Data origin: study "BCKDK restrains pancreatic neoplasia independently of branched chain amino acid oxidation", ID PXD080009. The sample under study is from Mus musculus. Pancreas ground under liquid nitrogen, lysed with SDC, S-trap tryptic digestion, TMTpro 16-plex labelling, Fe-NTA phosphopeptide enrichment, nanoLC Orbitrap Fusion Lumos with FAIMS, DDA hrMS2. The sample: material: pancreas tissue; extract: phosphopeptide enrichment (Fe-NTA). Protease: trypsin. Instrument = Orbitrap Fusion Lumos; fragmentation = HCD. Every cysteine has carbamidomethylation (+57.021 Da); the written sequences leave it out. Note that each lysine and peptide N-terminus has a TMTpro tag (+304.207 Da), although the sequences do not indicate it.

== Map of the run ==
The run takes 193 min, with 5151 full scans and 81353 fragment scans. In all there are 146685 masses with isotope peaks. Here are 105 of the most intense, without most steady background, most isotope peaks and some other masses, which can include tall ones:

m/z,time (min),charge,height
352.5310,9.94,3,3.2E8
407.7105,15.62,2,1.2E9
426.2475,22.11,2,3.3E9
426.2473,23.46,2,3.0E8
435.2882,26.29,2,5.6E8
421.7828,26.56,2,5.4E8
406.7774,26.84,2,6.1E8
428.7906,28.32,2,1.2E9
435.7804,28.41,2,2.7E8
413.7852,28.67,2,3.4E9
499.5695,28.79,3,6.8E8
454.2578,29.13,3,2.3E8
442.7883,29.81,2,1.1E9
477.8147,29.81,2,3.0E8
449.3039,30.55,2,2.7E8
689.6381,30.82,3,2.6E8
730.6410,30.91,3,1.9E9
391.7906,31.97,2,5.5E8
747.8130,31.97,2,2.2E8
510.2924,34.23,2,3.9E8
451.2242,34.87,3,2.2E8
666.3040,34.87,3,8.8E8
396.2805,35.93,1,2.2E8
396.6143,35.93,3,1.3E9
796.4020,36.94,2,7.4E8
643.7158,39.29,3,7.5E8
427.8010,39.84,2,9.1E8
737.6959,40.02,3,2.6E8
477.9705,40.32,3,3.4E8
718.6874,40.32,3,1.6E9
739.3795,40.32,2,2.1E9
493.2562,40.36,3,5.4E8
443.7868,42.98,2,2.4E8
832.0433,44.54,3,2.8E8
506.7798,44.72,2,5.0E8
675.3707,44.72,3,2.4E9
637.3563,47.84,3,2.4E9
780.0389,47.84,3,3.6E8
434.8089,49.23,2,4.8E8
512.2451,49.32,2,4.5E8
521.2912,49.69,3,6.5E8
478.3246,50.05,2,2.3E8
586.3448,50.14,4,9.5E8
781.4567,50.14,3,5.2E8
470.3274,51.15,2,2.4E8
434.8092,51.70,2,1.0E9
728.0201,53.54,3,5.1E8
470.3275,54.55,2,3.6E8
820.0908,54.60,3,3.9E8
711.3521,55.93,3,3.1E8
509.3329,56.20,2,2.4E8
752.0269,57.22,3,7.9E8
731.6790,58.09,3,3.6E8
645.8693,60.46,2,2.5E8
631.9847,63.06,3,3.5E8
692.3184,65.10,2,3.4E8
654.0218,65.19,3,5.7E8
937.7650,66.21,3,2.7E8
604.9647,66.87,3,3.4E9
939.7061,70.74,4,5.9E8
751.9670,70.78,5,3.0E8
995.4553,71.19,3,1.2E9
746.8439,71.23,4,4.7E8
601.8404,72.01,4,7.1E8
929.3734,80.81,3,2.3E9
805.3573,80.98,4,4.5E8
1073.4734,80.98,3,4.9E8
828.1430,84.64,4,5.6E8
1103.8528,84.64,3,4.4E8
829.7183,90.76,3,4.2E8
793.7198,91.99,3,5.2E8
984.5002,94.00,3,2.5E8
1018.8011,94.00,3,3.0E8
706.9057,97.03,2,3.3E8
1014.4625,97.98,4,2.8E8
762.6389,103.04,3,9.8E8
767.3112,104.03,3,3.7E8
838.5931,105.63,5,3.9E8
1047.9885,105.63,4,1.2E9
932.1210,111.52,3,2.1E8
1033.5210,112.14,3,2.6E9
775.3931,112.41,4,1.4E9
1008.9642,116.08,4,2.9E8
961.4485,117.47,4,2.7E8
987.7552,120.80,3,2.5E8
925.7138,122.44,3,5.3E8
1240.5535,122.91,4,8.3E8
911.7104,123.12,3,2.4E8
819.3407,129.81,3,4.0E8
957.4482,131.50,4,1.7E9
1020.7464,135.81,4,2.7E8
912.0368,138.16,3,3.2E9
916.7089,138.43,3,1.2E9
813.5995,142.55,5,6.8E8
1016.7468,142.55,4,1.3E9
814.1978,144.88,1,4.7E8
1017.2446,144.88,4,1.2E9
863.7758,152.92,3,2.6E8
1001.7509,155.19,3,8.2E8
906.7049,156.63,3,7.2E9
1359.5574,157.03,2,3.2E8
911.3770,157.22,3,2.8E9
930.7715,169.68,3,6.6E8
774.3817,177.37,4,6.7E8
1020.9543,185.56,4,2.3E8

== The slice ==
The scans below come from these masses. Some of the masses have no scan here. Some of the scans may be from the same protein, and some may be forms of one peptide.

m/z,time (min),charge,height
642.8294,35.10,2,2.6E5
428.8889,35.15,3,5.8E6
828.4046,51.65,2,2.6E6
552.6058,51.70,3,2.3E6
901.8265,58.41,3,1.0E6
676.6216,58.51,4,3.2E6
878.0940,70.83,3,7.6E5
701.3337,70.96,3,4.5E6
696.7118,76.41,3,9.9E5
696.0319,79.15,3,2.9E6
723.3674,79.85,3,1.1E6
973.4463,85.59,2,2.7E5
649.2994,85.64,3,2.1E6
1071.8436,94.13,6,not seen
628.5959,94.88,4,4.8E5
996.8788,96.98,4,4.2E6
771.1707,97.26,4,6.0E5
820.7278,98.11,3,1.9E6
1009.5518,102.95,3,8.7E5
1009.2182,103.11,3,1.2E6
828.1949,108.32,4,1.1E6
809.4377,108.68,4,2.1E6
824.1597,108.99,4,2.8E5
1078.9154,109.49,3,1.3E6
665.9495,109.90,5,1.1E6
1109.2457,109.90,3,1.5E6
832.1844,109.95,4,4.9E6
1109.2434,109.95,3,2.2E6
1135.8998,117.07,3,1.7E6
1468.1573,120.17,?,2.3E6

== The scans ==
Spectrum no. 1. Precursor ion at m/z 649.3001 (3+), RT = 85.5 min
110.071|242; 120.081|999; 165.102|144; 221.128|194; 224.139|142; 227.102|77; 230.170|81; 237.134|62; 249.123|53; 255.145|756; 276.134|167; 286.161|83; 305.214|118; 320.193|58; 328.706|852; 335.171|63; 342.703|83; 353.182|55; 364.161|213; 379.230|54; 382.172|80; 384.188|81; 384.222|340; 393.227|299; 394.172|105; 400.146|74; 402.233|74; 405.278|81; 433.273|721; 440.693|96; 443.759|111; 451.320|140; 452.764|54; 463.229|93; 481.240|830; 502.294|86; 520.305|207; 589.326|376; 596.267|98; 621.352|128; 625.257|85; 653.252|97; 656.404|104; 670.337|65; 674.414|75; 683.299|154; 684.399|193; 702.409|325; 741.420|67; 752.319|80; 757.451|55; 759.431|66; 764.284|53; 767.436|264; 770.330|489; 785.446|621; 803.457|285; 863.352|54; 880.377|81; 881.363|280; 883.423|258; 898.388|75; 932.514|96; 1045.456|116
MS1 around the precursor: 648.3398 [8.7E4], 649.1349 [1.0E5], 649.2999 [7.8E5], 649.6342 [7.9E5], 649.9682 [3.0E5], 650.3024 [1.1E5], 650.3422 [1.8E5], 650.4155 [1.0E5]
Assigned peaks: 255.145 -> y_2 +HV, 384.188 -> y_3 +E, 481.240 -> y_4 +P, 596.267 -> y_5 +D, 683.299 -> y_6 +S, 770.330 -> y_7 +S, 898.388 -> y_8 +Q, 1045.456 -> y_9 +F, 433.273 -> b_1 +Q, 520.305 -> b_2 +S, 237.134 -> y_2-H2O, 463.229 -> y_4-H2O, 752.319 -> y_7-H2O, 880.377 -> y_8-H2O, 881.363 -> y_8-NH3, 440.693 -> y_8-H2O^2, 502.294 -> b_2-H2O, 589.326 -> b_3-H3PO4, 702.409 -> b_4-H3PO4, 803.457 -> b_5-H3PO4, 883.423 -> b_5-H2O, 405.278 -> a_1, 221.128 -> TF-CO internal, 227.102 -> PE internal, 249.123 -> TF internal, 276.134 -> FQ internal, 364.161 -> PEH internal, 110.071 -> imm H, 120.081 -> imm F, 305.214 -> tag ion
Leading candidate: QSS[Phospho]LTFQSSDPEHV
Probability correct: 95%
Protein: Cordon-bleu protein-like 1 (Cobll1, Q3UMF0)

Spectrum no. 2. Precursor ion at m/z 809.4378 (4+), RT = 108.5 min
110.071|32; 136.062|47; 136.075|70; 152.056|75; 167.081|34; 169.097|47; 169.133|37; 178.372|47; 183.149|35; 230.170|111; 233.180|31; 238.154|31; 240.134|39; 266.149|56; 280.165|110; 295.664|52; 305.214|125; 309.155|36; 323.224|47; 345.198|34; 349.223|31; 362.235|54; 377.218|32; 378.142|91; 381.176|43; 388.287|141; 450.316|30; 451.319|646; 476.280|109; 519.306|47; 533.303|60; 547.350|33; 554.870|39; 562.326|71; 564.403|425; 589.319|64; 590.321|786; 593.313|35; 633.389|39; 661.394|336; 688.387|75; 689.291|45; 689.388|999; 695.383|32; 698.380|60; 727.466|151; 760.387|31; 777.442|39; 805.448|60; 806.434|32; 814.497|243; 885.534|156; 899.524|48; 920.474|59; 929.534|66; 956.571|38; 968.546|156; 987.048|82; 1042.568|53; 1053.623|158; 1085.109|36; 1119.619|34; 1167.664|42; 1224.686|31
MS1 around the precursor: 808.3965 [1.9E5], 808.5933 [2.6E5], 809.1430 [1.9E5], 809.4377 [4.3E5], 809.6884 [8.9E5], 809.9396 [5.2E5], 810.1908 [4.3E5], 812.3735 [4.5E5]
Assigned peaks: 451.319 -> y_1 +K, 564.403 -> y_2 +L, 727.466 -> y_3 +Y, 814.497 -> y_4 +S, 885.534 -> y_5 +A, 956.571 -> y_6 +A, 1053.623 -> y_7 +P, 1167.664 -> y_8 +N, 929.534 -> y_12^2, 987.048 -> y_13^2 +D, 1085.109 -> y_15^2 +PV, 362.235 -> b_1 +G, 476.280 -> b_2 +N, 590.321 -> b_3 +N, 689.388 -> b_4 +V, 899.524 -> b_6 +PL, 1119.619 -> y_16-H3PO4^2, 1224.686 -> y_18-H3PO4^2, 968.546 -> b_7-H3PO4, 1042.568 -> b_15-H3PO4^2, 562.326 -> a_3, 661.394 -> a_4, 169.097 -> PA internal, 240.134 -> PAA internal, 378.142 -> PLS[Phospho] internal, 547.350 -> NK internal, 689.291 -> PLS[Phospho]PVD internal, 136.075 -> imm Y, 305.214 -> tag ion
Leading candidate: GNNVPLS[Phospho]PVDGSNKNPAASYLK
Probability correct: 99%
Protein: Cordon-bleu protein-like 1 (Cobll1, Q3UMF0)

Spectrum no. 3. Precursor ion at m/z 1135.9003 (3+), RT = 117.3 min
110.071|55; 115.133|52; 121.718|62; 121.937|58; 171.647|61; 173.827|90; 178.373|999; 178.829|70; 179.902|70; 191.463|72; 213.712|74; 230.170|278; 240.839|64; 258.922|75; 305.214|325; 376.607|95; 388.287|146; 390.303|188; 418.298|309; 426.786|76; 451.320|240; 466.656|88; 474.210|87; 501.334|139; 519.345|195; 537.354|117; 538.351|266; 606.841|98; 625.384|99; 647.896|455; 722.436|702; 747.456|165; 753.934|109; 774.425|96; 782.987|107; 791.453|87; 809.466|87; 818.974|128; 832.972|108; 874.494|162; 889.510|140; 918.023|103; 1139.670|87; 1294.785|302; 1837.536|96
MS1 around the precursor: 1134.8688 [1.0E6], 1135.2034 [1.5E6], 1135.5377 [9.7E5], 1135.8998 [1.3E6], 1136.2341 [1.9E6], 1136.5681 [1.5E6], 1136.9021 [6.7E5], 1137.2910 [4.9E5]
Assigned peaks: 451.320 -> y_1 +K, 538.351 -> y_2 +S, 625.384 -> y_3 +S, 722.436 -> y_4 +P, 418.298 -> b_1 +I, 519.345 -> b_2 +T, 747.456 -> b_4 +VE, 1294.785 -> b_6 +KD, 647.896 -> b_6^2, 753.934 -> b_8^2 +PD, 832.972 -> b_10^2 +SA, 889.510 -> b_11^2 +L, 918.023 -> b_12^2 +G, 791.453 -> y_5-H3PO4, 501.334 -> b_2-H2O, 390.303 -> a_1, 305.214 -> tag ion
Leading candidate: ITVEKDPDSALGIS[Phospho]DGETS[Phospho]PSSK
Probability correct: 45%
Other possibilities: ITVEKDPDSALGIS[Phospho]DGET[Phospho]SPSSK (confidence 30%); ITVEKDPDSALGISDGET[Phospho]S[Phospho]PSSK (confidence 25%)
Too few site-determining ions to place the modification firmly.
Protein: Cordon-bleu protein-like 1 (Cobll1, Q3UMF0)

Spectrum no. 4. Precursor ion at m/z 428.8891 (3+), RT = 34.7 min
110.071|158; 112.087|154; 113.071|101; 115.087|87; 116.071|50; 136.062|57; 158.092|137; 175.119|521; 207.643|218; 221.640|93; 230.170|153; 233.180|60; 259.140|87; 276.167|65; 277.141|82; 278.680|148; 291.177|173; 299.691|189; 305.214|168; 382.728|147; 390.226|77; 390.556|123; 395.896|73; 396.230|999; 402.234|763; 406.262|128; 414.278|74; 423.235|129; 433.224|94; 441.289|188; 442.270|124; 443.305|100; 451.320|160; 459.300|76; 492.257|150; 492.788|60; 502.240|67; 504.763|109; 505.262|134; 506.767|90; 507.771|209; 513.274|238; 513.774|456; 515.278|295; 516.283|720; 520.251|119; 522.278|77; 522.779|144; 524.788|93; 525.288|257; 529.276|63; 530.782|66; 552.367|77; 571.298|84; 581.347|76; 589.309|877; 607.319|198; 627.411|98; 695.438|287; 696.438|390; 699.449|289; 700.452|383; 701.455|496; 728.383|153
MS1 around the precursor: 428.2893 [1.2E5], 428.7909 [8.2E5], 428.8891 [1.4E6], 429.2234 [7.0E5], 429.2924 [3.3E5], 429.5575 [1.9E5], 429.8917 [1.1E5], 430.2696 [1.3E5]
Assigned peaks: 175.119 -> y_1 +R, 276.167 -> y_2 +T, 423.235 -> y_3 +F, 442.270 -> b_1 +H, 221.640 -> b_1^2, 299.691 -> b_2^2 +R, 158.092 -> y_1-NH3, 259.140 -> y_2-NH3, 492.257 -> y_4-H3PO4, 589.309 -> y_5-H3PO4, 581.347 -> b_2-NH3, 291.177 -> b_2-NH3^2, 382.728 -> b_4-H3PO4^2, 414.278 -> a_1, 396.230 -> precursor-H3PO4^3, 110.071 -> imm H, 112.087 -> imm R-NH3, 305.214 -> tag ion
Leading candidate: HRPS[Phospho]FTR
Probability correct: 95%
Protein: Cordon-bleu protein-like 1 (Cobll1, Q3UMF0)

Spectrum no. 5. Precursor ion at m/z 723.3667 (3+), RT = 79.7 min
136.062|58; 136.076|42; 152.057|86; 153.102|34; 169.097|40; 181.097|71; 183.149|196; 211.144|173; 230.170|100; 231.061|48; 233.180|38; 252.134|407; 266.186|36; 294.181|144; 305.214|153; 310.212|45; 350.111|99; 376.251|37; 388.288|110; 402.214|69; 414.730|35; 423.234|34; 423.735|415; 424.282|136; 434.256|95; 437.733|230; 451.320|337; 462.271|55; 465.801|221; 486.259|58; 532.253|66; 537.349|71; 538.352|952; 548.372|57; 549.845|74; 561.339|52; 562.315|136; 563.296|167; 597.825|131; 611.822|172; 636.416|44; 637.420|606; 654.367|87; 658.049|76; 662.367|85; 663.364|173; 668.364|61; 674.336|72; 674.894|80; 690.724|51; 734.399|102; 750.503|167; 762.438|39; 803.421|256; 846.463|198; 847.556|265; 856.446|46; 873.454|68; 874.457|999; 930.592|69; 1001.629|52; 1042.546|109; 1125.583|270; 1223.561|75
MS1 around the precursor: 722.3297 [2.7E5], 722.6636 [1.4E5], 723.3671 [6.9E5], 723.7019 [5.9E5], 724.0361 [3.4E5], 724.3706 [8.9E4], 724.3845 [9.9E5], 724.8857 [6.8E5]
Assigned peaks: 451.320 -> y_1 +K, 538.352 -> y_2 +S, 637.420 -> y_3 +V, 750.503 -> y_4 +L, 847.556 -> y_5 +P, 424.282 -> y_5^2, 434.256 -> b_1 +E, 562.315 -> b_2 +Q, 663.364 -> b_3 +T, 734.399 -> b_4 +A, 310.212 -> y_3-H2O^2, 930.592 -> y_6-H3PO4, 465.801 -> y_6-H3PO4^2, 1001.629 -> y_7-H3PO4, 549.845 -> y_8-H3PO4^2, 803.421 -> b_5-H3PO4, 874.457 -> b_6-H3PO4, 1042.546 -> b_8-H3PO4, 1223.561 -> b_9-H3PO4, 169.097 -> AP internal, 183.149 -> PL-CO internal, 211.144 -> PL internal, 350.111 -> PAT[Phospho] internal, 305.214 -> tag ion
Leading candidate: EQTAS[Phospho]APAT[Phospho]PLVSK
Probability correct: 99%
Protein: Cordon-bleu protein-like 1 (Cobll1, Q3UMF0)

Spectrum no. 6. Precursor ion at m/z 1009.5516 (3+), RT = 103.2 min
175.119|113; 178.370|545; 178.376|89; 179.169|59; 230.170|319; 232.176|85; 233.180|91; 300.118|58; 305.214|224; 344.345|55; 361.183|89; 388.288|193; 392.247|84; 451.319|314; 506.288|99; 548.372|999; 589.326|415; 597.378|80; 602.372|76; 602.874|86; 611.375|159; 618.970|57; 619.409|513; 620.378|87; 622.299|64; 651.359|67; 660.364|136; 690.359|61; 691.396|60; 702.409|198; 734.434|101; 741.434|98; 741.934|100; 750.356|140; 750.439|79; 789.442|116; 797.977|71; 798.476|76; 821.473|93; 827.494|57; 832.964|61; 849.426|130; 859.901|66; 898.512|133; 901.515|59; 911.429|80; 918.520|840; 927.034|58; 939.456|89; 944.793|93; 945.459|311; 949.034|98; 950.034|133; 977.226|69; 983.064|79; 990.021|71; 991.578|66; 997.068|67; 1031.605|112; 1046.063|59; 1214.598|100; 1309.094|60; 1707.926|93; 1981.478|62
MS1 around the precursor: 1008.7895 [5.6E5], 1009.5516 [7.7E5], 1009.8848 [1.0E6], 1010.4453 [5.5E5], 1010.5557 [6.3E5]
Assigned peaks: 451.319 -> y_1 +K, 548.372 -> y_2 +P, 619.409 -> y_3 +A, 734.434 -> y_4 +D, 821.473 -> y_5 +S, 918.520 -> y_6 +P, 1031.605 -> y_7 +L, 392.247 -> b_1 +S, 506.288 -> b_2 +N, 660.364 -> b_6^2, 589.326 -> b_3-H3PO4, 702.409 -> b_4-H3PO4, 789.442 -> b_5-H3PO4, 611.375 -> b_6-H3PO4^2, 651.359 -> b_6-H2O^2, 741.434 -> b_8-H3PO4^2, 797.977 -> b_9-H3PO4^2, 898.512 -> b_11-H3PO4^2, 949.034 -> b_12-H3PO4^2, 1046.063 -> b_13-NH3^2, 300.118 -> PSD internal, 305.214 -> tag ion, 741.934 -> b_8-H3PO4^2 iso1, 798.476 -> b_9-H3PO4^2 iso1
Leading candidate: SNT[Phospho]ISKPYISNTLPSDAPK selected as M+1
Probability correct: 80%
Other possibilities: SNTIS[Phospho]KPYISNTLPSDAPK selected as M+1 (confidence 20%)
Too few site-determining ions to place the modification firmly.
Protein: Cordon-bleu protein-like 1 (Cobll1, Q3UMF0)

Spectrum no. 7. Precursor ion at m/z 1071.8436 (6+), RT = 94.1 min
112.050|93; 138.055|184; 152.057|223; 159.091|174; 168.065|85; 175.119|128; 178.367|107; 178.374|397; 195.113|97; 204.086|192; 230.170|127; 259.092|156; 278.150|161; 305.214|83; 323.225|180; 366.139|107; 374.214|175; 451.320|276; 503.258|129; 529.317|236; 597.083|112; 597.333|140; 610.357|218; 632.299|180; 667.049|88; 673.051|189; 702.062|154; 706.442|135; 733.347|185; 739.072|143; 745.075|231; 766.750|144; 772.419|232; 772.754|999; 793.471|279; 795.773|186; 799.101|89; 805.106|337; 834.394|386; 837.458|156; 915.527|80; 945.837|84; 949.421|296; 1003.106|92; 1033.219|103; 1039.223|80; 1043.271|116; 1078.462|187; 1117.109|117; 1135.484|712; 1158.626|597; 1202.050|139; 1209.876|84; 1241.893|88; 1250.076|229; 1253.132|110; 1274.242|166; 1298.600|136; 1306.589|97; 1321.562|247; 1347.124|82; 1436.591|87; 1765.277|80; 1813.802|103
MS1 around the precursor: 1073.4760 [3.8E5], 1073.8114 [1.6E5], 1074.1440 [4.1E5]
Assigned peaks: -
Leading candidate: not identified

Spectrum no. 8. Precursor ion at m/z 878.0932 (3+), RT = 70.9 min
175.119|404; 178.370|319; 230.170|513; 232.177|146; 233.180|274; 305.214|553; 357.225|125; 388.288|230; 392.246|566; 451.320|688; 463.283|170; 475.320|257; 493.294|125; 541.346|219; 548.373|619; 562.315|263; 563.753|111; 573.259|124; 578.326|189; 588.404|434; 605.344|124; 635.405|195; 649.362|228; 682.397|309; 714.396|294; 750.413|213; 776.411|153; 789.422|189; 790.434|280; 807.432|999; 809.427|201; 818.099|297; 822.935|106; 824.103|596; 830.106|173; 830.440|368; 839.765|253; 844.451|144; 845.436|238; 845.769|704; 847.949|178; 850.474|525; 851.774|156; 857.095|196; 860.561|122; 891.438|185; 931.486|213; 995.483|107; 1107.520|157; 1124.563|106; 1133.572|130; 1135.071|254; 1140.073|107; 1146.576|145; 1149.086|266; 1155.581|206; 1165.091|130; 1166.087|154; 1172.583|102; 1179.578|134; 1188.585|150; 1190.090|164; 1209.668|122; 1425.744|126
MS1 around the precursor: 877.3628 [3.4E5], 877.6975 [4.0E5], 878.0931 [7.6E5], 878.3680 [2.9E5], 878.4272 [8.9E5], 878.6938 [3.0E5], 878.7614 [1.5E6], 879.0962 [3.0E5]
Assigned peaks: 175.119 -> y_1 +R, 605.344 -> y_5, 995.483 -> y_9, 714.396 -> y_10^2 +K, 392.246 -> b_1 +S, 493.294 -> b_2 +T, 357.225 -> y_3-CH4SO, 541.346 -> y_5-CH4SO, 844.451 -> y_8-CH4SO, 931.486 -> y_9-CH4SO, 682.397 -> y_10-CH4SO^2, 562.315 -> b_3-H3PO4, 776.411 -> b_5-H3PO4, 891.438 -> b_6-H3PO4, 1107.520 -> b_8-H3PO4, 845.436 -> precursor-H3PO4^3, 305.214 -> tag ion, 845.769 -> precursor-H3PO4^3 iso1
Leading candidate: STS[Phospho]VDDTDKSSSEAIM[Oxidation]VR
Probability correct: 95%
Protein: Cordon-bleu protein-like 1 (Cobll1, Q3UMF0)

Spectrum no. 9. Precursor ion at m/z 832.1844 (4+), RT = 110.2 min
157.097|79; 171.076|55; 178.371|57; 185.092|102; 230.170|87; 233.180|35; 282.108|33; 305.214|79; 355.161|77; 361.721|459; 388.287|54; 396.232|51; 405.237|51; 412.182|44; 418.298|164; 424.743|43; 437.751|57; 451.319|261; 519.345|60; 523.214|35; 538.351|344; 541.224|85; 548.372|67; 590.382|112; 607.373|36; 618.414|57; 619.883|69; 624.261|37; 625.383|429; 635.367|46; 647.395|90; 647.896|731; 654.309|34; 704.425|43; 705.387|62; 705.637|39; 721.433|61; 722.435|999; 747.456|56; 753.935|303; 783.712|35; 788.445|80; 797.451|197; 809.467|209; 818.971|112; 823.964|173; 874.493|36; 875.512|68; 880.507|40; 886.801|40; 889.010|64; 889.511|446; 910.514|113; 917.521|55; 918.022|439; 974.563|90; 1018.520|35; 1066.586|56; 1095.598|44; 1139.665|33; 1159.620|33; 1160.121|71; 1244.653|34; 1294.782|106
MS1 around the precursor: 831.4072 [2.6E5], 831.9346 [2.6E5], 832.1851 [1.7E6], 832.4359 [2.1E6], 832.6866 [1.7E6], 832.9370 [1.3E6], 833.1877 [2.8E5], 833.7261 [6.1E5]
Assigned peaks: 451.319 -> y_1 +K, 538.351 -> y_2 +S, 625.383 -> y_3 +S, 722.435 -> y_4 +P, 361.721 -> y_4^2, 809.467 -> y_5 +S, 405.237 -> y_5^2, 910.514 -> y_6 +T, 418.298 -> b_1 +I, 519.345 -> b_2 +T, 618.414 -> b_3 +V, 747.456 -> b_4 +E, 590.382 -> b_5^2 +K, 1294.782 -> b_6 +D, 647.896 -> b_6^2, 753.935 -> b_8^2 +PD, 797.451 -> b_9^2 +S, 889.511 -> b_11^2 +AL, 918.022 -> b_12^2 +G, 974.563 -> b_13^2 +I, 607.373 -> y_3-H2O, 704.425 -> y_4-H2O, 396.232 -> y_5-H2O^2, 788.445 -> b_9-H2O^2, 823.964 -> b_10-H2O^2, 880.507 -> b_11-H2O^2, 1066.586 -> b_15-H3PO4^2, 1159.620 -> b_17-H3PO4^2, 157.097 -> SP-CO internal, 185.092 -> SP internal, 305.214 -> tag ion, 1160.121 -> b_17-H3PO4^2 iso1
Leading candidate: ITVEKDPDSALGIS[Phospho]DGETSPSSK
Probability correct: 90%
Other possibilities: ITVEKDPDS[Phospho]ALGISDGETSPSSK (confidence 5%)
Too few site-determining ions to place the modification firmly.
Protein: Cordon-bleu protein-like 1 (Cobll1, Q3UMF0)

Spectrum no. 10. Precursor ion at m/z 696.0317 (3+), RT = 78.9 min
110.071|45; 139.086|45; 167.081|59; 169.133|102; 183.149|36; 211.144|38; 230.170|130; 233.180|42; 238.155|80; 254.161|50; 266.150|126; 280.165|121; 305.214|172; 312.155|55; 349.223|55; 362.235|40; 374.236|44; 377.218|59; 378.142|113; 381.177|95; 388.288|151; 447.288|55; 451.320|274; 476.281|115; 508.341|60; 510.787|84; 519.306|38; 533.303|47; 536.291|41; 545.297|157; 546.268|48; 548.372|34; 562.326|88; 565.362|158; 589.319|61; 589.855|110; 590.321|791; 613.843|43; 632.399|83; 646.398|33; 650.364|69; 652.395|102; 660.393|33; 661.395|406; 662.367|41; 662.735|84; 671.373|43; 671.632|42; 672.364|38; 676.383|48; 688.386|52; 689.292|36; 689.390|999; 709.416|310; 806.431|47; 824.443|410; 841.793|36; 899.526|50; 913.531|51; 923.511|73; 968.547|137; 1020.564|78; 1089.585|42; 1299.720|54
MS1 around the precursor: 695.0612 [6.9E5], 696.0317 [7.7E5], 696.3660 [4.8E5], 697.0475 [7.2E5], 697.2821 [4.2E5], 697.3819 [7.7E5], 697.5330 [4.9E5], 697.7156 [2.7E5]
Compared with scan 2, this peptide measures about 1148.65 Da lighter. The peaks in common include that scan's b_1, b_2, b_3, b_4, b_6 and y_1. Moved by the same mass, divided by the ion's charge: scan 2's y_15^2 to 510.787 (y_7^2 here).
Assigned peaks: 451.320 -> y_1 +K, 565.362 -> y_2 +N, 652.395 -> y_3 +S, 709.416 -> y_4 +G, 824.443 -> y_5 +D, 923.511 -> y_6 +V, 1020.564 -> y_7 +P, 510.787 -> y_7^2, 362.235 -> b_1 +G, 476.281 -> b_2 +N, 590.321 -> b_3 +N, 689.390 -> b_4 +V, 899.526 -> b_6 +PL, 806.431 -> y_5-H2O, 1089.585 -> y_8-H3PO4, 545.297 -> y_8-H3PO4^2, 1299.720 -> y_10-H3PO4, 650.364 -> y_10-H3PO4^2, 671.373 -> b_4-H2O, 672.364 -> b_4-NH3, 968.547 -> b_7-H3PO4, 562.326 -> a_3, 661.395 -> a_4, 183.149 -> PL-CO internal, 211.144 -> PL internal, 312.155 -> PVD internal, 378.142 -> PLS[Phospho] internal, 689.292 -> PLS[Phospho]PVD internal, 305.214 -> tag ion
Leading candidate: GNNVPLS[Phospho]PVDGSNK
Probability correct: 99%
Protein: Cordon-bleu protein-like 1 (Cobll1, Q3UMF0)

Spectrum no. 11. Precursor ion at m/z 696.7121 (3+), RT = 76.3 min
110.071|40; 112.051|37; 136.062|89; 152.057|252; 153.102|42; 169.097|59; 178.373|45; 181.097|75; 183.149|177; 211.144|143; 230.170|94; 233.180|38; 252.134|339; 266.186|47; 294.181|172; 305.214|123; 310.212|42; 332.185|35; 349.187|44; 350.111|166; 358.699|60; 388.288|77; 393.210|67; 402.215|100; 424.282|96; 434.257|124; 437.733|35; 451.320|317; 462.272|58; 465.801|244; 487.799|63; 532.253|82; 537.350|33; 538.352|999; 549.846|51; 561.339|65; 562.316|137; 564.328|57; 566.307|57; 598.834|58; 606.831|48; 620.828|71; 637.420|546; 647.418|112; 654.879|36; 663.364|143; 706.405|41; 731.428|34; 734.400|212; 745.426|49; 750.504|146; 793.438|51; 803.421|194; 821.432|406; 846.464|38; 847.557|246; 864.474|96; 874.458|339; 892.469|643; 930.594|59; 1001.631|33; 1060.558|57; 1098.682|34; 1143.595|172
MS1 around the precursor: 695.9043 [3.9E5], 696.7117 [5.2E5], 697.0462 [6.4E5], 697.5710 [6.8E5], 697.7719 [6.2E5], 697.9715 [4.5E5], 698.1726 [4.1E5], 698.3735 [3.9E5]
Relative to scan 5, this peptide measures about 79.96 Da lighter. The peaks in common include scan 5's b_3, b_4, y_1, y_2, y_3, y_4, y_5 and y_5^2.
Assigned peaks: 451.320 -> y_1 +K, 538.352 -> y_2 +S, 637.420 -> y_3 +V, 750.504 -> y_4 +L, 847.557 -> y_5 +P, 424.282 -> y_5^2, 598.834 -> y_8^2 +PAT[Phospho], 434.257 -> b_1 +E, 562.316 -> b_2 +Q, 663.364 -> b_3 +T, 734.400 -> b_4 +A, 821.432 -> b_5 +S, 892.469 -> b_6 +A, 1060.558 -> b_8 +PA, 310.212 -> y_3-H2O^2, 930.594 -> y_6-H3PO4, 465.801 -> y_6-H3PO4^2, 1001.631 -> y_7-H3PO4, 1098.682 -> y_8-H3PO4, 549.846 -> y_8-H3PO4^2, 803.421 -> b_5-H2O, 874.458 -> b_6-H2O, 1143.595 -> b_9-H3PO4, 706.405 -> a_4, 793.438 -> a_5, 864.474 -> a_6, 169.097 -> AP internal, 183.149 -> PL-CO internal, 211.144 -> PL internal, 350.111 -> PAT[Phospho] internal, 305.214 -> tag ion
Leading candidate: EQTASAPAT[Phospho]PLVSK
Probability correct: 99%
Protein: Cordon-bleu protein-like 1 (Cobll1, Q3UMF0)

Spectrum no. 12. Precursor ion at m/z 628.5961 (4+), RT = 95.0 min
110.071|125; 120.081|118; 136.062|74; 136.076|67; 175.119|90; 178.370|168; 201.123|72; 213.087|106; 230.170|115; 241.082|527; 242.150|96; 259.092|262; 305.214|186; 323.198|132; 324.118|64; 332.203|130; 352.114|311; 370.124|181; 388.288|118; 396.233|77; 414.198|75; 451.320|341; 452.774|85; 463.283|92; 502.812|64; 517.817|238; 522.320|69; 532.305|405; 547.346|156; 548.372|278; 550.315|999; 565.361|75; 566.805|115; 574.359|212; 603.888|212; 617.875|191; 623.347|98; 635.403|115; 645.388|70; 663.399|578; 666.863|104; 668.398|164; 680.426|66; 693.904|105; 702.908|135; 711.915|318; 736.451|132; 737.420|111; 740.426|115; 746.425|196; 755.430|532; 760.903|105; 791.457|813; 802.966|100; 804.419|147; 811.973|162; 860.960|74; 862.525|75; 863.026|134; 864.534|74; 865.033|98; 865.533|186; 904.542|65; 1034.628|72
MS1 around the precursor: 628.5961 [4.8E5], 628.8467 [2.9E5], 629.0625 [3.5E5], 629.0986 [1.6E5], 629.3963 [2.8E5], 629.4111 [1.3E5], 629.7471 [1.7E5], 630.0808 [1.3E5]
Assigned peaks: 175.119 -> y_1 +R, 566.805 -> y_7^2, 623.347 -> y_8^2 +I, 666.863 -> y_9^2 +S, 760.903 -> y_11^2 +ST, 804.419 -> y_12^2 +S, 860.960 -> y_13^2 +L, 463.283 -> b_2 +TG, 550.315 -> b_3 +S, 663.399 -> b_4 +L, 791.457 -> b_5 +Q, 904.542 -> b_6 +L, 1034.628 -> y_7-H3PO4, 517.817 -> y_7-H3PO4^2, 574.359 -> y_8-H3PO4^2, 617.875 -> y_9-H3PO4^2, 668.398 -> y_10-H3PO4^2, 711.915 -> y_11-H3PO4^2, 755.430 -> y_12-H3PO4^2, 811.973 -> y_13-H3PO4^2, 532.305 -> b_3-H2O, 645.388 -> b_4-H2O, 522.320 -> a_3, 635.403 -> a_4, 201.123 -> SL internal, 242.150 -> LQ internal, 305.214 -> tag ion
Leading candidate: TGSLQLSSTSIGTSS[Phospho]LKR
Probability correct: 40%
Other possibilities: TGSLQLSSTSIGTS[Phospho]SLKR (confidence 35%); TGSLQLSSTSIGT[Phospho]SSLKR (confidence 20%)
Too few site-determining ions to place the modification firmly.
Protein: Cordon-bleu protein-like 1 (Cobll1, Q3UMF0)

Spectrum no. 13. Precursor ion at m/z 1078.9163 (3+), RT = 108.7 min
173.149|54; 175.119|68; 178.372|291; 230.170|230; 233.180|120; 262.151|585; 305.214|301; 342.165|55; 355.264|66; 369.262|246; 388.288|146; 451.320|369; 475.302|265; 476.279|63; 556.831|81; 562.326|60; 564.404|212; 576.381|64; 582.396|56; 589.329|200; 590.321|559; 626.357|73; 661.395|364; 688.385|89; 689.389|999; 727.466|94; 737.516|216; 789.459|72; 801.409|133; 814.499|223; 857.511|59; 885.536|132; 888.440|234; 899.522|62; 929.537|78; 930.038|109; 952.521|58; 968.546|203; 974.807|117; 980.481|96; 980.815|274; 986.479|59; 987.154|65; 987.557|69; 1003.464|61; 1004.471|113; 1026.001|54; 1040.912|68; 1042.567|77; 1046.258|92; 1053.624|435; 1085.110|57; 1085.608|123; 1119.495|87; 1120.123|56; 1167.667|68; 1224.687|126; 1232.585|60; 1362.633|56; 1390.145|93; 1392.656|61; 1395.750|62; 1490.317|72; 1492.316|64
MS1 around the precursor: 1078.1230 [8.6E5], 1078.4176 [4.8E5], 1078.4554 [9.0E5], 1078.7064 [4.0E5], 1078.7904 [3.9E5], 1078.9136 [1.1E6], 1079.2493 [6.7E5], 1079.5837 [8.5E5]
The same neutral mass as scan 2, at another charge and at about the same time. Recurring here: that scan's y_2, y_3, y_4, y_5, y_7, y_8, y_12^2 and y_15^2.
Assigned peaks: 451.320 -> y_1 +K, 564.404 -> y_2 +L, 727.466 -> y_3 +Y, 814.499 -> y_4 +S, 885.536 -> y_5 +A, 1053.624 -> y_7 +PA, 1167.667 -> y_8 +N, 857.511 -> y_10^2 +NK, 929.537 -> y_12^2 +GS, 1085.110 -> y_15^2 +PVD, 476.279 -> b_2 +GN, 590.321 -> b_3 +N, 689.389 -> b_4 +V, 899.522 -> b_6 +PL, 1224.687 -> y_18-H3PO4^2, 968.546 -> b_7-H3PO4, 1042.567 -> b_15-H3PO4^2, 562.326 -> a_3, 661.395 -> a_4, 1046.258 -> precursor-H3PO4^3, 305.214 -> tag ion, 930.038 -> y_12^2 iso1, 1085.608 -> y_15^2 iso1
Leading candidate: GNNVPLS[Phospho]PVDGSNKNPAASYLK
Probability correct: 99%
Protein: Cordon-bleu protein-like 1 (Cobll1, Q3UMF0)

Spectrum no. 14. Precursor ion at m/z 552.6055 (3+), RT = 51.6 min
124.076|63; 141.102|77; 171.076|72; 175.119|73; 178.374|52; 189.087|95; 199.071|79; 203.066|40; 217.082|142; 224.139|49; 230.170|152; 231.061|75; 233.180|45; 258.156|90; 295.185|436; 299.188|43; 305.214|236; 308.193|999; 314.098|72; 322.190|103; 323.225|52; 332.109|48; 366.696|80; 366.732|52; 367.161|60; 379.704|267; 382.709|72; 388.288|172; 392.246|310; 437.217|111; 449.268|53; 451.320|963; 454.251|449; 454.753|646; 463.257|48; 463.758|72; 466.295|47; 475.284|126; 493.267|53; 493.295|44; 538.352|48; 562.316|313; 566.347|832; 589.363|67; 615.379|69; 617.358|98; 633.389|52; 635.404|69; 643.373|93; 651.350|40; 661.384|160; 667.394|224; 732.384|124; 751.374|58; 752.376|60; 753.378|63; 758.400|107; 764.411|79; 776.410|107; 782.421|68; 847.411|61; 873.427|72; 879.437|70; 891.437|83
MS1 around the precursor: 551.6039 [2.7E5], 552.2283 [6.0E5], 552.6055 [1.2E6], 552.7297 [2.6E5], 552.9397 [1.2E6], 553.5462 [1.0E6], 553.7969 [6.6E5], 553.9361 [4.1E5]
Assigned peaks: 451.320 -> y_1 +K, 566.347 -> y_2 +D, 667.394 -> y_3 +T, 782.421 -> y_4 +D, 392.246 -> b_1 +S, 493.295 -> b_2 +T, 764.411 -> y_4-H2O, 382.709 -> y_4-H2O^2, 879.437 -> y_5-H2O, 475.284 -> b_2-H2O, 562.316 -> b_3-H3PO4, 661.384 -> b_4-H3PO4, 776.410 -> b_5-H3PO4, 891.437 -> b_6-H3PO4, 314.098 -> DDT-H2O internal, 332.109 -> DDT internal, 305.214 -> tag ion
Leading candidate: STS[Phospho]VDDTDK
Probability correct: 95%
Protein: Cordon-bleu protein-like 1 (Cobll1, Q3UMF0)

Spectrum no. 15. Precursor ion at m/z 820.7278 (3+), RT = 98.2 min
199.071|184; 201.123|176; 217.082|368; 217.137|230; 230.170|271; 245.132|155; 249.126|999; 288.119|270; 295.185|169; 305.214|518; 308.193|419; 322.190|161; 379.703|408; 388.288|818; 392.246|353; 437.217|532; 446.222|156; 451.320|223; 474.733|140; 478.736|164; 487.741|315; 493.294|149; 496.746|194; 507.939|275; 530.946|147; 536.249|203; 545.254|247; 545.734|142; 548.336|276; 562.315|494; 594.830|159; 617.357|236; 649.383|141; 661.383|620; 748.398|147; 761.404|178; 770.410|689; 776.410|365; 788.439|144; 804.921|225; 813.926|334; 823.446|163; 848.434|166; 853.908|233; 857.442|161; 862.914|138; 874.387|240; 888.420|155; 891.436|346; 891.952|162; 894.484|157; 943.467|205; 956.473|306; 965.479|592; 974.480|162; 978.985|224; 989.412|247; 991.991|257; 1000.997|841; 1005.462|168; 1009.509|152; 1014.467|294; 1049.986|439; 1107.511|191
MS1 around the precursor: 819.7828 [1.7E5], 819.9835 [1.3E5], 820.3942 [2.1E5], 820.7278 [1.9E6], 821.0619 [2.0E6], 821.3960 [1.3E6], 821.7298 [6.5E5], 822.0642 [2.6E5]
Assigned peaks: 249.126 -> y_2 +MV, 392.246 -> b_1 +S, 493.294 -> b_2 +T, 874.387 -> b_5 +S[Phospho]VD, 989.412 -> b_6 +D, 862.914 -> b_10^2, 1014.467 -> b_13^2 +SSE, 1049.986 -> b_14^2 +A, 562.315 -> b_3-H3PO4, 661.383 -> b_4-H3PO4, 776.410 -> b_5-H3PO4, 891.436 -> b_6-H3PO4, 1107.511 -> b_8-H3PO4, 770.410 -> b_9-H3PO4^2, 813.926 -> b_10-H3PO4^2, 853.908 -> b_10-H2O^2, 857.442 -> b_11-H3PO4^2, 965.479 -> b_13-H3PO4^2, 1005.462 -> b_13-H2O^2, 1000.997 -> b_14-H3PO4^2, 199.071 -> DT-H2O internal, 217.082 -> DT internal, 217.137 -> IM-CO internal, 245.132 -> IM internal, 288.119 -> SEA internal, 548.336 -> DK internal, 649.383 -> TDK internal, 305.214 -> tag ion
Leading candidate: STS[Phospho]VDDTDKSSSEAIMV
Probability correct: 98%
Protein: Cordon-bleu protein-like 1 (Cobll1, Q3UMF0)

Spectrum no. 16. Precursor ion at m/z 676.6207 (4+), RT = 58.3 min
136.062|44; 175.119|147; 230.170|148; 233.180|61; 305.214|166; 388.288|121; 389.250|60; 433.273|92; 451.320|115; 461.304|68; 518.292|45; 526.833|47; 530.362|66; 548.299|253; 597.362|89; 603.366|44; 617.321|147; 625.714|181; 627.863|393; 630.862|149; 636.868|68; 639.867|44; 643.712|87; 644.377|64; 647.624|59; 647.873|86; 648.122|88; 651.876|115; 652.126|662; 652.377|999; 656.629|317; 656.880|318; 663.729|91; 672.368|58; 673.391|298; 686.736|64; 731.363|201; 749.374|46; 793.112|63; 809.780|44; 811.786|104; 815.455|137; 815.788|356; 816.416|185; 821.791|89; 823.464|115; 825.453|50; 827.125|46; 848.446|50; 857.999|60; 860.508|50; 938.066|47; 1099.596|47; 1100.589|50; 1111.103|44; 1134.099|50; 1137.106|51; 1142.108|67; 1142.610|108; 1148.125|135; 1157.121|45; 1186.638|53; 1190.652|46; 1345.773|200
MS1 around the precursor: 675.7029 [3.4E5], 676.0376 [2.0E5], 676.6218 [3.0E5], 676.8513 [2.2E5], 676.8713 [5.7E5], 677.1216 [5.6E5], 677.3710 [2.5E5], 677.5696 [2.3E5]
Assigned peaks: 175.119 -> y_1 +R, 389.250 -> y_3 +IT, 518.292 -> y_4 +E, 816.416 -> y_7 +PSN, 1345.773 -> y_9 +PK, 673.391 -> y_9^2, 938.066 -> y_11^2 +PK, 625.714 -> y_11^3, 663.729 -> y_12^3 +N, 433.273 -> b_1 +Q, 548.299 -> b_2 +D, 617.321 -> b_3-H3PO4, 731.363 -> b_4-H3PO4, 630.862 -> b_6-H3PO4^2, 652.126 -> precursor-H3PO4^4, 672.368 -> precursor-NH3^4, 305.214 -> tag ion, 652.377 -> precursor-H3PO4^4 iso1
Leading candidate: QDS[Phospho]NPKPKPSNEITR
Probability correct: 99%
Protein: Cordon-bleu protein-like 1 (Cobll1, Q3UMF0)

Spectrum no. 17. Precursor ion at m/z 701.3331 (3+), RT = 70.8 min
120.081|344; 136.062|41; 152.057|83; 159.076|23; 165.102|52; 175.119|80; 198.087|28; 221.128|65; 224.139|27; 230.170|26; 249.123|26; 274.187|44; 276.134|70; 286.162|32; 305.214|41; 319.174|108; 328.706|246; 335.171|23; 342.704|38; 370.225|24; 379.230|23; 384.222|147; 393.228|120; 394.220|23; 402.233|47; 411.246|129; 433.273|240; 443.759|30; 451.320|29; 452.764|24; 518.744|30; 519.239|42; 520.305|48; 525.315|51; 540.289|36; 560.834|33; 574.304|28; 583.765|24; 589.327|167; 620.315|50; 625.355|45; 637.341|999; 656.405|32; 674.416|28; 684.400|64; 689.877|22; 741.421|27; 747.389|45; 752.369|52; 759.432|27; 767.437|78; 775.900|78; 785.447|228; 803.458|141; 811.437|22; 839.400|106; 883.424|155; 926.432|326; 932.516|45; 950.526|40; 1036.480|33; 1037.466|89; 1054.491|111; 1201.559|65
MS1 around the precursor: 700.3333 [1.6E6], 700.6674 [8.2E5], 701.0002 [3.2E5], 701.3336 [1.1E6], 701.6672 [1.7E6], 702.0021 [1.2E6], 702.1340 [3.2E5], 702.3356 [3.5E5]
Against scan 1, this peptide measures about 156.10 Da heavier. Recurring here: scan 1's b_1 and b_2. Moved by the same mass: scan 1's y_2 to 411.246 (y_3 here), y_3 to 540.289 (y_4 here), y_4 to 637.341 (y_5 here), y_5 to 752.369 (y_6 here), y_6 to 839.400 (y_7 here).
Assigned peaks: 175.119 -> y_1 +R, 274.187 -> y_2 +V, 411.246 -> y_3 +H, 540.289 -> y_4 +E, 637.341 -> y_5 +P, 319.174 -> y_5^2, 752.369 -> y_6 +D, 839.400 -> y_7 +S, 926.432 -> y_8 +S, 1054.491 -> y_9 +Q, 1201.559 -> y_10 +F, 433.273 -> b_1 +Q, 520.305 -> b_2 +S, 394.220 -> y_3-NH3, 620.315 -> y_5-NH3, 1036.480 -> y_9-H2O, 1037.466 -> y_9-NH3, 518.744 -> y_9-H2O^2, 519.239 -> y_9-NH3^2, 589.327 -> b_3-H3PO4, 803.458 -> b_5-H3PO4, 883.424 -> b_5-H2O, 950.526 -> b_6-H3PO4, 221.128 -> TF-CO internal, 249.123 -> TF internal, 276.134 -> FQ internal, 120.081 -> imm F, 305.214 -> tag ion
Leading candidate: QSS[Phospho]LTFQSSDPEHVR
Probability correct: 95%
Protein: Cordon-bleu protein-like 1 (Cobll1, Q3UMF0)

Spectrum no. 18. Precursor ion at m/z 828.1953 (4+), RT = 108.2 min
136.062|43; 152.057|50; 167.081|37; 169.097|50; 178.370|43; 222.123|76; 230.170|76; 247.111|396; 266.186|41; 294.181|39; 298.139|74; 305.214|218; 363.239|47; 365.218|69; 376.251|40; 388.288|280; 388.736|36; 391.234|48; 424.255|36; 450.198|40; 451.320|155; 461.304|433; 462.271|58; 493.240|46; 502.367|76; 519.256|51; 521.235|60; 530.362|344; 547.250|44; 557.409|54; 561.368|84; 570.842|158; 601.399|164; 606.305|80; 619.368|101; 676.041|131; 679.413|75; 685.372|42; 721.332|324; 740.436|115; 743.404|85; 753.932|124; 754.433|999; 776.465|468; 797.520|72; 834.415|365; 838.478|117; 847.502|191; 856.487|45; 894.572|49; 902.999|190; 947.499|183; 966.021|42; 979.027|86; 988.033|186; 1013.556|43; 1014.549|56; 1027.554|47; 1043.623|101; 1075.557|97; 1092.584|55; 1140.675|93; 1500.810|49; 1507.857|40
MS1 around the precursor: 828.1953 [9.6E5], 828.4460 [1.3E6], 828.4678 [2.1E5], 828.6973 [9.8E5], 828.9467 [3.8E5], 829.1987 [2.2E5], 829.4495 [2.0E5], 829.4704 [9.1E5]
Assigned peaks: 247.111 -> y_2 +PM, 679.413 -> y_3 +K, 776.465 -> y_4 +P, 388.736 -> y_4^2, 847.502 -> y_5 +A, 424.255 -> y_5^2, 1043.623 -> y_7 +PV, 1140.675 -> y_8 +P, 570.842 -> y_8^2, 619.368 -> y_9^2 +P, 376.251 -> b_1 +A, 606.305 -> b_3 +DD, 721.332 -> b_4 +D, 834.415 -> b_5 +I, 947.499 -> b_6 +I, 1075.557 -> b_7 +Q, 1507.857 -> b_8 +K, 754.433 -> b_8^2, 838.478 -> b_10^2 +PA, 902.999 -> b_11^2 +E, 988.033 -> b_13-H3PO4^2, 169.097 -> PA internal, 294.181 -> PPV internal, 298.139 -> PAE internal, 365.218 -> PPVA internal, 391.234 -> PPPV internal, 462.271 -> PPPVA internal, 502.367 -> KP-CO internal, 530.362 -> KP internal, 561.368 -> QK internal, 601.399 -> KPA internal, 797.520 -> PVAPK internal, 894.572 -> PPVAPK internal, 305.214 -> tag ion
Leading candidate: ADDDIIQKPAETS[Phospho]PPPVAPKPM
Probability correct: 80%
Other possibilities: ADDDIIQKPAET[Phospho]SPPPVAPKPM (confidence 15%)
Too few site-determining ions to place the modification firmly.
Protein: Cordon-bleu protein-like 1 (Cobll1, Q3UMF0)

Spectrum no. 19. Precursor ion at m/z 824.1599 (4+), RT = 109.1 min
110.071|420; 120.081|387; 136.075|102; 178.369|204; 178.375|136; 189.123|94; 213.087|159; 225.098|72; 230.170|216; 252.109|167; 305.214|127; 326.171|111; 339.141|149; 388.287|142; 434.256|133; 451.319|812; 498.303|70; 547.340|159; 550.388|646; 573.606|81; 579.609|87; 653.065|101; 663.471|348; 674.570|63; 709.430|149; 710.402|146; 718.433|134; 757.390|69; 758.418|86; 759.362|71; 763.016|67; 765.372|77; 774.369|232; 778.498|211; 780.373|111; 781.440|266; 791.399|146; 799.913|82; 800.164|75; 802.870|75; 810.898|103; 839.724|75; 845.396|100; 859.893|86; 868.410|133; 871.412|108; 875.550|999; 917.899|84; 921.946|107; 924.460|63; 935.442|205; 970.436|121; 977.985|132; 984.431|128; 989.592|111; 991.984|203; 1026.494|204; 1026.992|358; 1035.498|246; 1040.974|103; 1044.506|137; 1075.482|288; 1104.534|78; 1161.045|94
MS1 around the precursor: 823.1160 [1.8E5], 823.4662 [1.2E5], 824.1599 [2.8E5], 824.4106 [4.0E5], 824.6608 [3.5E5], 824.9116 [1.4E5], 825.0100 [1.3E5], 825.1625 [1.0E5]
Assigned peaks: 451.319 -> y_1 +K, 550.388 -> y_2 +V, 663.471 -> y_3 +I, 778.498 -> y_4 +D, 875.550 -> y_5 +P, 989.592 -> y_6 +N, 434.256 -> b_1 +E, 547.340 -> b_2 +L, 710.402 -> b_3 +Y, 781.440 -> b_4 +A, 984.431 -> b_13^2, 1040.974 -> b_14^2 +I, 791.399 -> b_11-H3PO4^2, 871.412 -> b_12-H3PO4^2, 935.442 -> b_13-H3PO4^2, 991.984 -> b_14-H3PO4^2, 1035.498 -> b_15-H3PO4^2, 1075.482 -> b_15-H2O^2, 1161.045 -> b_17-H3PO4^2, 213.087 -> PD internal, 225.098 -> SH internal, 252.109 -> HN internal, 326.171 -> PDI internal, 339.141 -> SHN internal, 110.071 -> imm H, 136.075 -> imm Y, 305.214 -> tag ion
Leading candidate: ELYAMDISRES[Phospho]CQISHNPDIVK
Probability correct: 60%
Other possibilities: ELYAMDIS[Phospho]RESCQISHNPDIVK (confidence 35%)
Too few site-determining ions to place the modification firmly.
Protein: Cordon-bleu protein-like 1 (Cobll1, Q3UMF0)

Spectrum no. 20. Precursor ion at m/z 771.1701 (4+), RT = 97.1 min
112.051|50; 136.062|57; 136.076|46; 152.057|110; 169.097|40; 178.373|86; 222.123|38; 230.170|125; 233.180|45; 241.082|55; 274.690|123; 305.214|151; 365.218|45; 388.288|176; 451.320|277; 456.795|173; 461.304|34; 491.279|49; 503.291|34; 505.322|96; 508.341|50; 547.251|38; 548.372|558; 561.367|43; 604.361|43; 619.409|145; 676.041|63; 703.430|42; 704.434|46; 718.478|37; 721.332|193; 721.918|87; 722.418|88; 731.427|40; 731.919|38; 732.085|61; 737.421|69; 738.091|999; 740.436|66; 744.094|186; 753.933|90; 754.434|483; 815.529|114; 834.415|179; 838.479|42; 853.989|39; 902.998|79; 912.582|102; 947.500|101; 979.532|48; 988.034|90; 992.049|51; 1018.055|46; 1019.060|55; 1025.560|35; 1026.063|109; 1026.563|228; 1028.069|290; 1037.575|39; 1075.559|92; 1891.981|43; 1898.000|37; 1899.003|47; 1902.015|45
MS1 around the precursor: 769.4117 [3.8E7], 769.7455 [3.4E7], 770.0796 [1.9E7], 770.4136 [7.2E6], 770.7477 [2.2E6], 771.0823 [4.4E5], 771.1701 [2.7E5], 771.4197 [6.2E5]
Assigned peaks: 451.320 -> y_1 +K, 548.372 -> y_2 +P, 274.690 -> y_2^2, 619.409 -> y_3 +A, 718.478 -> y_4 +V, 815.529 -> y_5 +P, 912.582 -> y_6 +P, 456.795 -> y_6^2, 505.322 -> y_7^2 +P, 491.279 -> b_2 +AD, 721.332 -> b_4 +DD, 834.415 -> b_5 +I, 947.500 -> b_6 +I, 1075.559 -> b_7 +Q, 754.434 -> b_8^2 +K, 838.479 -> b_10^2 +PA, 902.998 -> b_11^2 +E, 988.034 -> b_13-H3PO4^2, 169.097 -> PA internal, 365.218 -> PPVA internal, 561.367 -> QK internal, 305.214 -> tag ion
Leading candidate: ADDDIIQKPAETS[Phospho]PPPVAPK
Probability correct: 80%
Other possibilities: ADDDIIQKPAET[Phospho]SPPPVAPK (confidence 15%)
Too few site-determining ions to place the modification firmly.
Protein: Cordon-bleu protein-like 1 (Cobll1, Q3UMF0)

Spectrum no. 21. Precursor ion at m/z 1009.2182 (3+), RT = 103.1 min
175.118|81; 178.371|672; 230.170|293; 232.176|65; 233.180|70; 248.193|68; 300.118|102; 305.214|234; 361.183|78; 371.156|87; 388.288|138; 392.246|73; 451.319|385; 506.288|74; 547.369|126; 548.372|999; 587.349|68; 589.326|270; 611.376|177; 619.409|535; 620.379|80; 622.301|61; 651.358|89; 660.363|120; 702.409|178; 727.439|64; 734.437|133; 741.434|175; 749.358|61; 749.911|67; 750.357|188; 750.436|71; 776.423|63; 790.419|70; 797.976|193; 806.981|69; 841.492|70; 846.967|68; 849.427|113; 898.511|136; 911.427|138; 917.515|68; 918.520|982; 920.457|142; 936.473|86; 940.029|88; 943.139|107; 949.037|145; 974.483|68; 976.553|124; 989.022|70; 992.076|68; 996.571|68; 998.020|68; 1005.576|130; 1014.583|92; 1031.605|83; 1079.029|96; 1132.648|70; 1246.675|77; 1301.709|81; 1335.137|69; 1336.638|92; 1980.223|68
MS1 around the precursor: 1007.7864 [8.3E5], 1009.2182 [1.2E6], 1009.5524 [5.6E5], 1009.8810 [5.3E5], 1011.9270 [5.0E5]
Assigned peaks: 451.319 -> y_1 +K, 548.372 -> y_2 +P, 619.409 -> y_3 +A, 734.437 -> y_4 +D, 918.520 -> y_6 +PS, 1031.605 -> y_7 +L, 1132.648 -> y_8 +T, 392.246 -> b_1 +S, 506.288 -> b_2 +N, 660.363 -> b_6^2, 790.419 -> b_8^2 +PY, 846.967 -> b_9^2 +I, 998.020 -> b_12^2 +SNT, 1014.583 -> y_7-NH3, 589.326 -> b_3-H3PO4, 702.409 -> b_4-H3PO4, 1301.709 -> b_6-H2O, 611.376 -> b_6-H3PO4^2, 651.358 -> b_6-H2O^2, 741.434 -> b_8-H3PO4^2, 797.976 -> b_9-H3PO4^2, 841.492 -> b_10-H3PO4^2, 898.511 -> b_11-H3PO4^2, 949.037 -> b_12-H3PO4^2, 989.022 -> b_12-H2O^2, 1005.576 -> b_13-H3PO4^2, 976.553 -> precursor-H3PO4^3, 300.118 -> PSD internal, 371.156 -> PSDA internal, 305.214 -> tag ion
Leading candidate: SNT[Phospho]ISKPYISNTLPSDAPK
Probability correct: 85%
Other possibilities: SNTIS[Phospho]KPYISNTLPSDAPK (confidence 10%)
Too few site-determining ions to place the modification firmly.
Protein: Cordon-bleu protein-like 1 (Cobll1, Q3UMF0)

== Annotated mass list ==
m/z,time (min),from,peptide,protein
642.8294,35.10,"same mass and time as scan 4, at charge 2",HRPS[Phospho]FTR,Cobll1
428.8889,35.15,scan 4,HRPS[Phospho]FTR,Cobll1
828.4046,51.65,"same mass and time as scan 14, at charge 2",STS[Phospho]VDDTDK,Cobll1
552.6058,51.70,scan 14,STS[Phospho]VDDTDK,Cobll1
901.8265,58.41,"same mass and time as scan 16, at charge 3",QDS[Phospho]NPKPKPSNEITR,Cobll1
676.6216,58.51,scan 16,QDS[Phospho]NPKPKPSNEITR,Cobll1
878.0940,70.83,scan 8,STS[Phospho]VDDTDKSSSEAIM[Oxidation]VR,Cobll1
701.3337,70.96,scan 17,QSS[Phospho]LTFQSSDPEHVR,Cobll1
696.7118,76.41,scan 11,EQTASAPAT[Phospho]PLVSK,Cobll1
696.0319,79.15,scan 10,GNNVPLS[Phospho]PVDGSNK,Cobll1
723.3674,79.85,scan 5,EQTAS[Phospho]APAT[Phospho]PLVSK,Cobll1
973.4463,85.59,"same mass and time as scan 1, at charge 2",QSS[Phospho]LTFQSSDPEHV,Cobll1
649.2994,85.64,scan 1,QSS[Phospho]LTFQSSDPEHV,Cobll1
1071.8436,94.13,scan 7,unknown,-
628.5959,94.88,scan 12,TGSLQLSSTSIGTSS[Phospho]LKR (site uncertain),Cobll1
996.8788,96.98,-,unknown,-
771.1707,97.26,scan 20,ADDDIIQKPAETS[Phospho]PPPVAPK (site uncertain),Cobll1
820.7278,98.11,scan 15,STS[Phospho]VDDTDKSSSEAIMV,Cobll1
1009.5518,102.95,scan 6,SNT[Phospho]ISKPYISNTLPSDAPK selected as M+1 (site uncertain),Cobll1
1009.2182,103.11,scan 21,SNT[Phospho]ISKPYISNTLPSDAPK (site uncertain),Cobll1
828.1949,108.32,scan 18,ADDDIIQKPAETS[Phospho]PPPVAPKPM (site uncertain),Cobll1
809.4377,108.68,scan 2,GNNVPLS[Phospho]PVDGSNKNPAASYLK,Cobll1
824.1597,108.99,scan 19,ELYAMDISRES[Phospho]CQISHNPDIVK (site uncertain),Cobll1
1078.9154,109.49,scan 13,GNNVPLS[Phospho]PVDGSNKNPAASYLK,Cobll1
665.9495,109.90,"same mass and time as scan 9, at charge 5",ITVEKDPDSALGIS[Phospho]DGETSPSSK (site uncertain),Cobll1
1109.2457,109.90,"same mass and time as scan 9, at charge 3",ITVEKDPDSALGIS[Phospho]DGETSPSSK (site uncertain),Cobll1
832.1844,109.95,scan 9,ITVEKDPDSALGIS[Phospho]DGETSPSSK (site uncertain),Cobll1
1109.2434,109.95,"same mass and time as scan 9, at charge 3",ITVEKDPDSALGIS[Phospho]DGETSPSSK (site uncertain),Cobll1
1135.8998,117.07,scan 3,ITVEKDPDSALGIS[Phospho]DGETS[Phospho]PSSK (site uncertain),Cobll1
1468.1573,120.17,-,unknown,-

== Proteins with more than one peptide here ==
- Scans 1, 2, 3, 4, 5, 6, 8, 9, 10, 11, 12, 13, 14, 15, 16, 17, 18, 19, 20 and 21: 16 peptides of Cordon-bleu protein-like 1 (Cobll1, Q3UMF0). These scans cover residues 256-277, 296-335, 364-399, 533-555, 764-785, 792-806, 1016-1037 and 1213-1227 of its 1273 residues.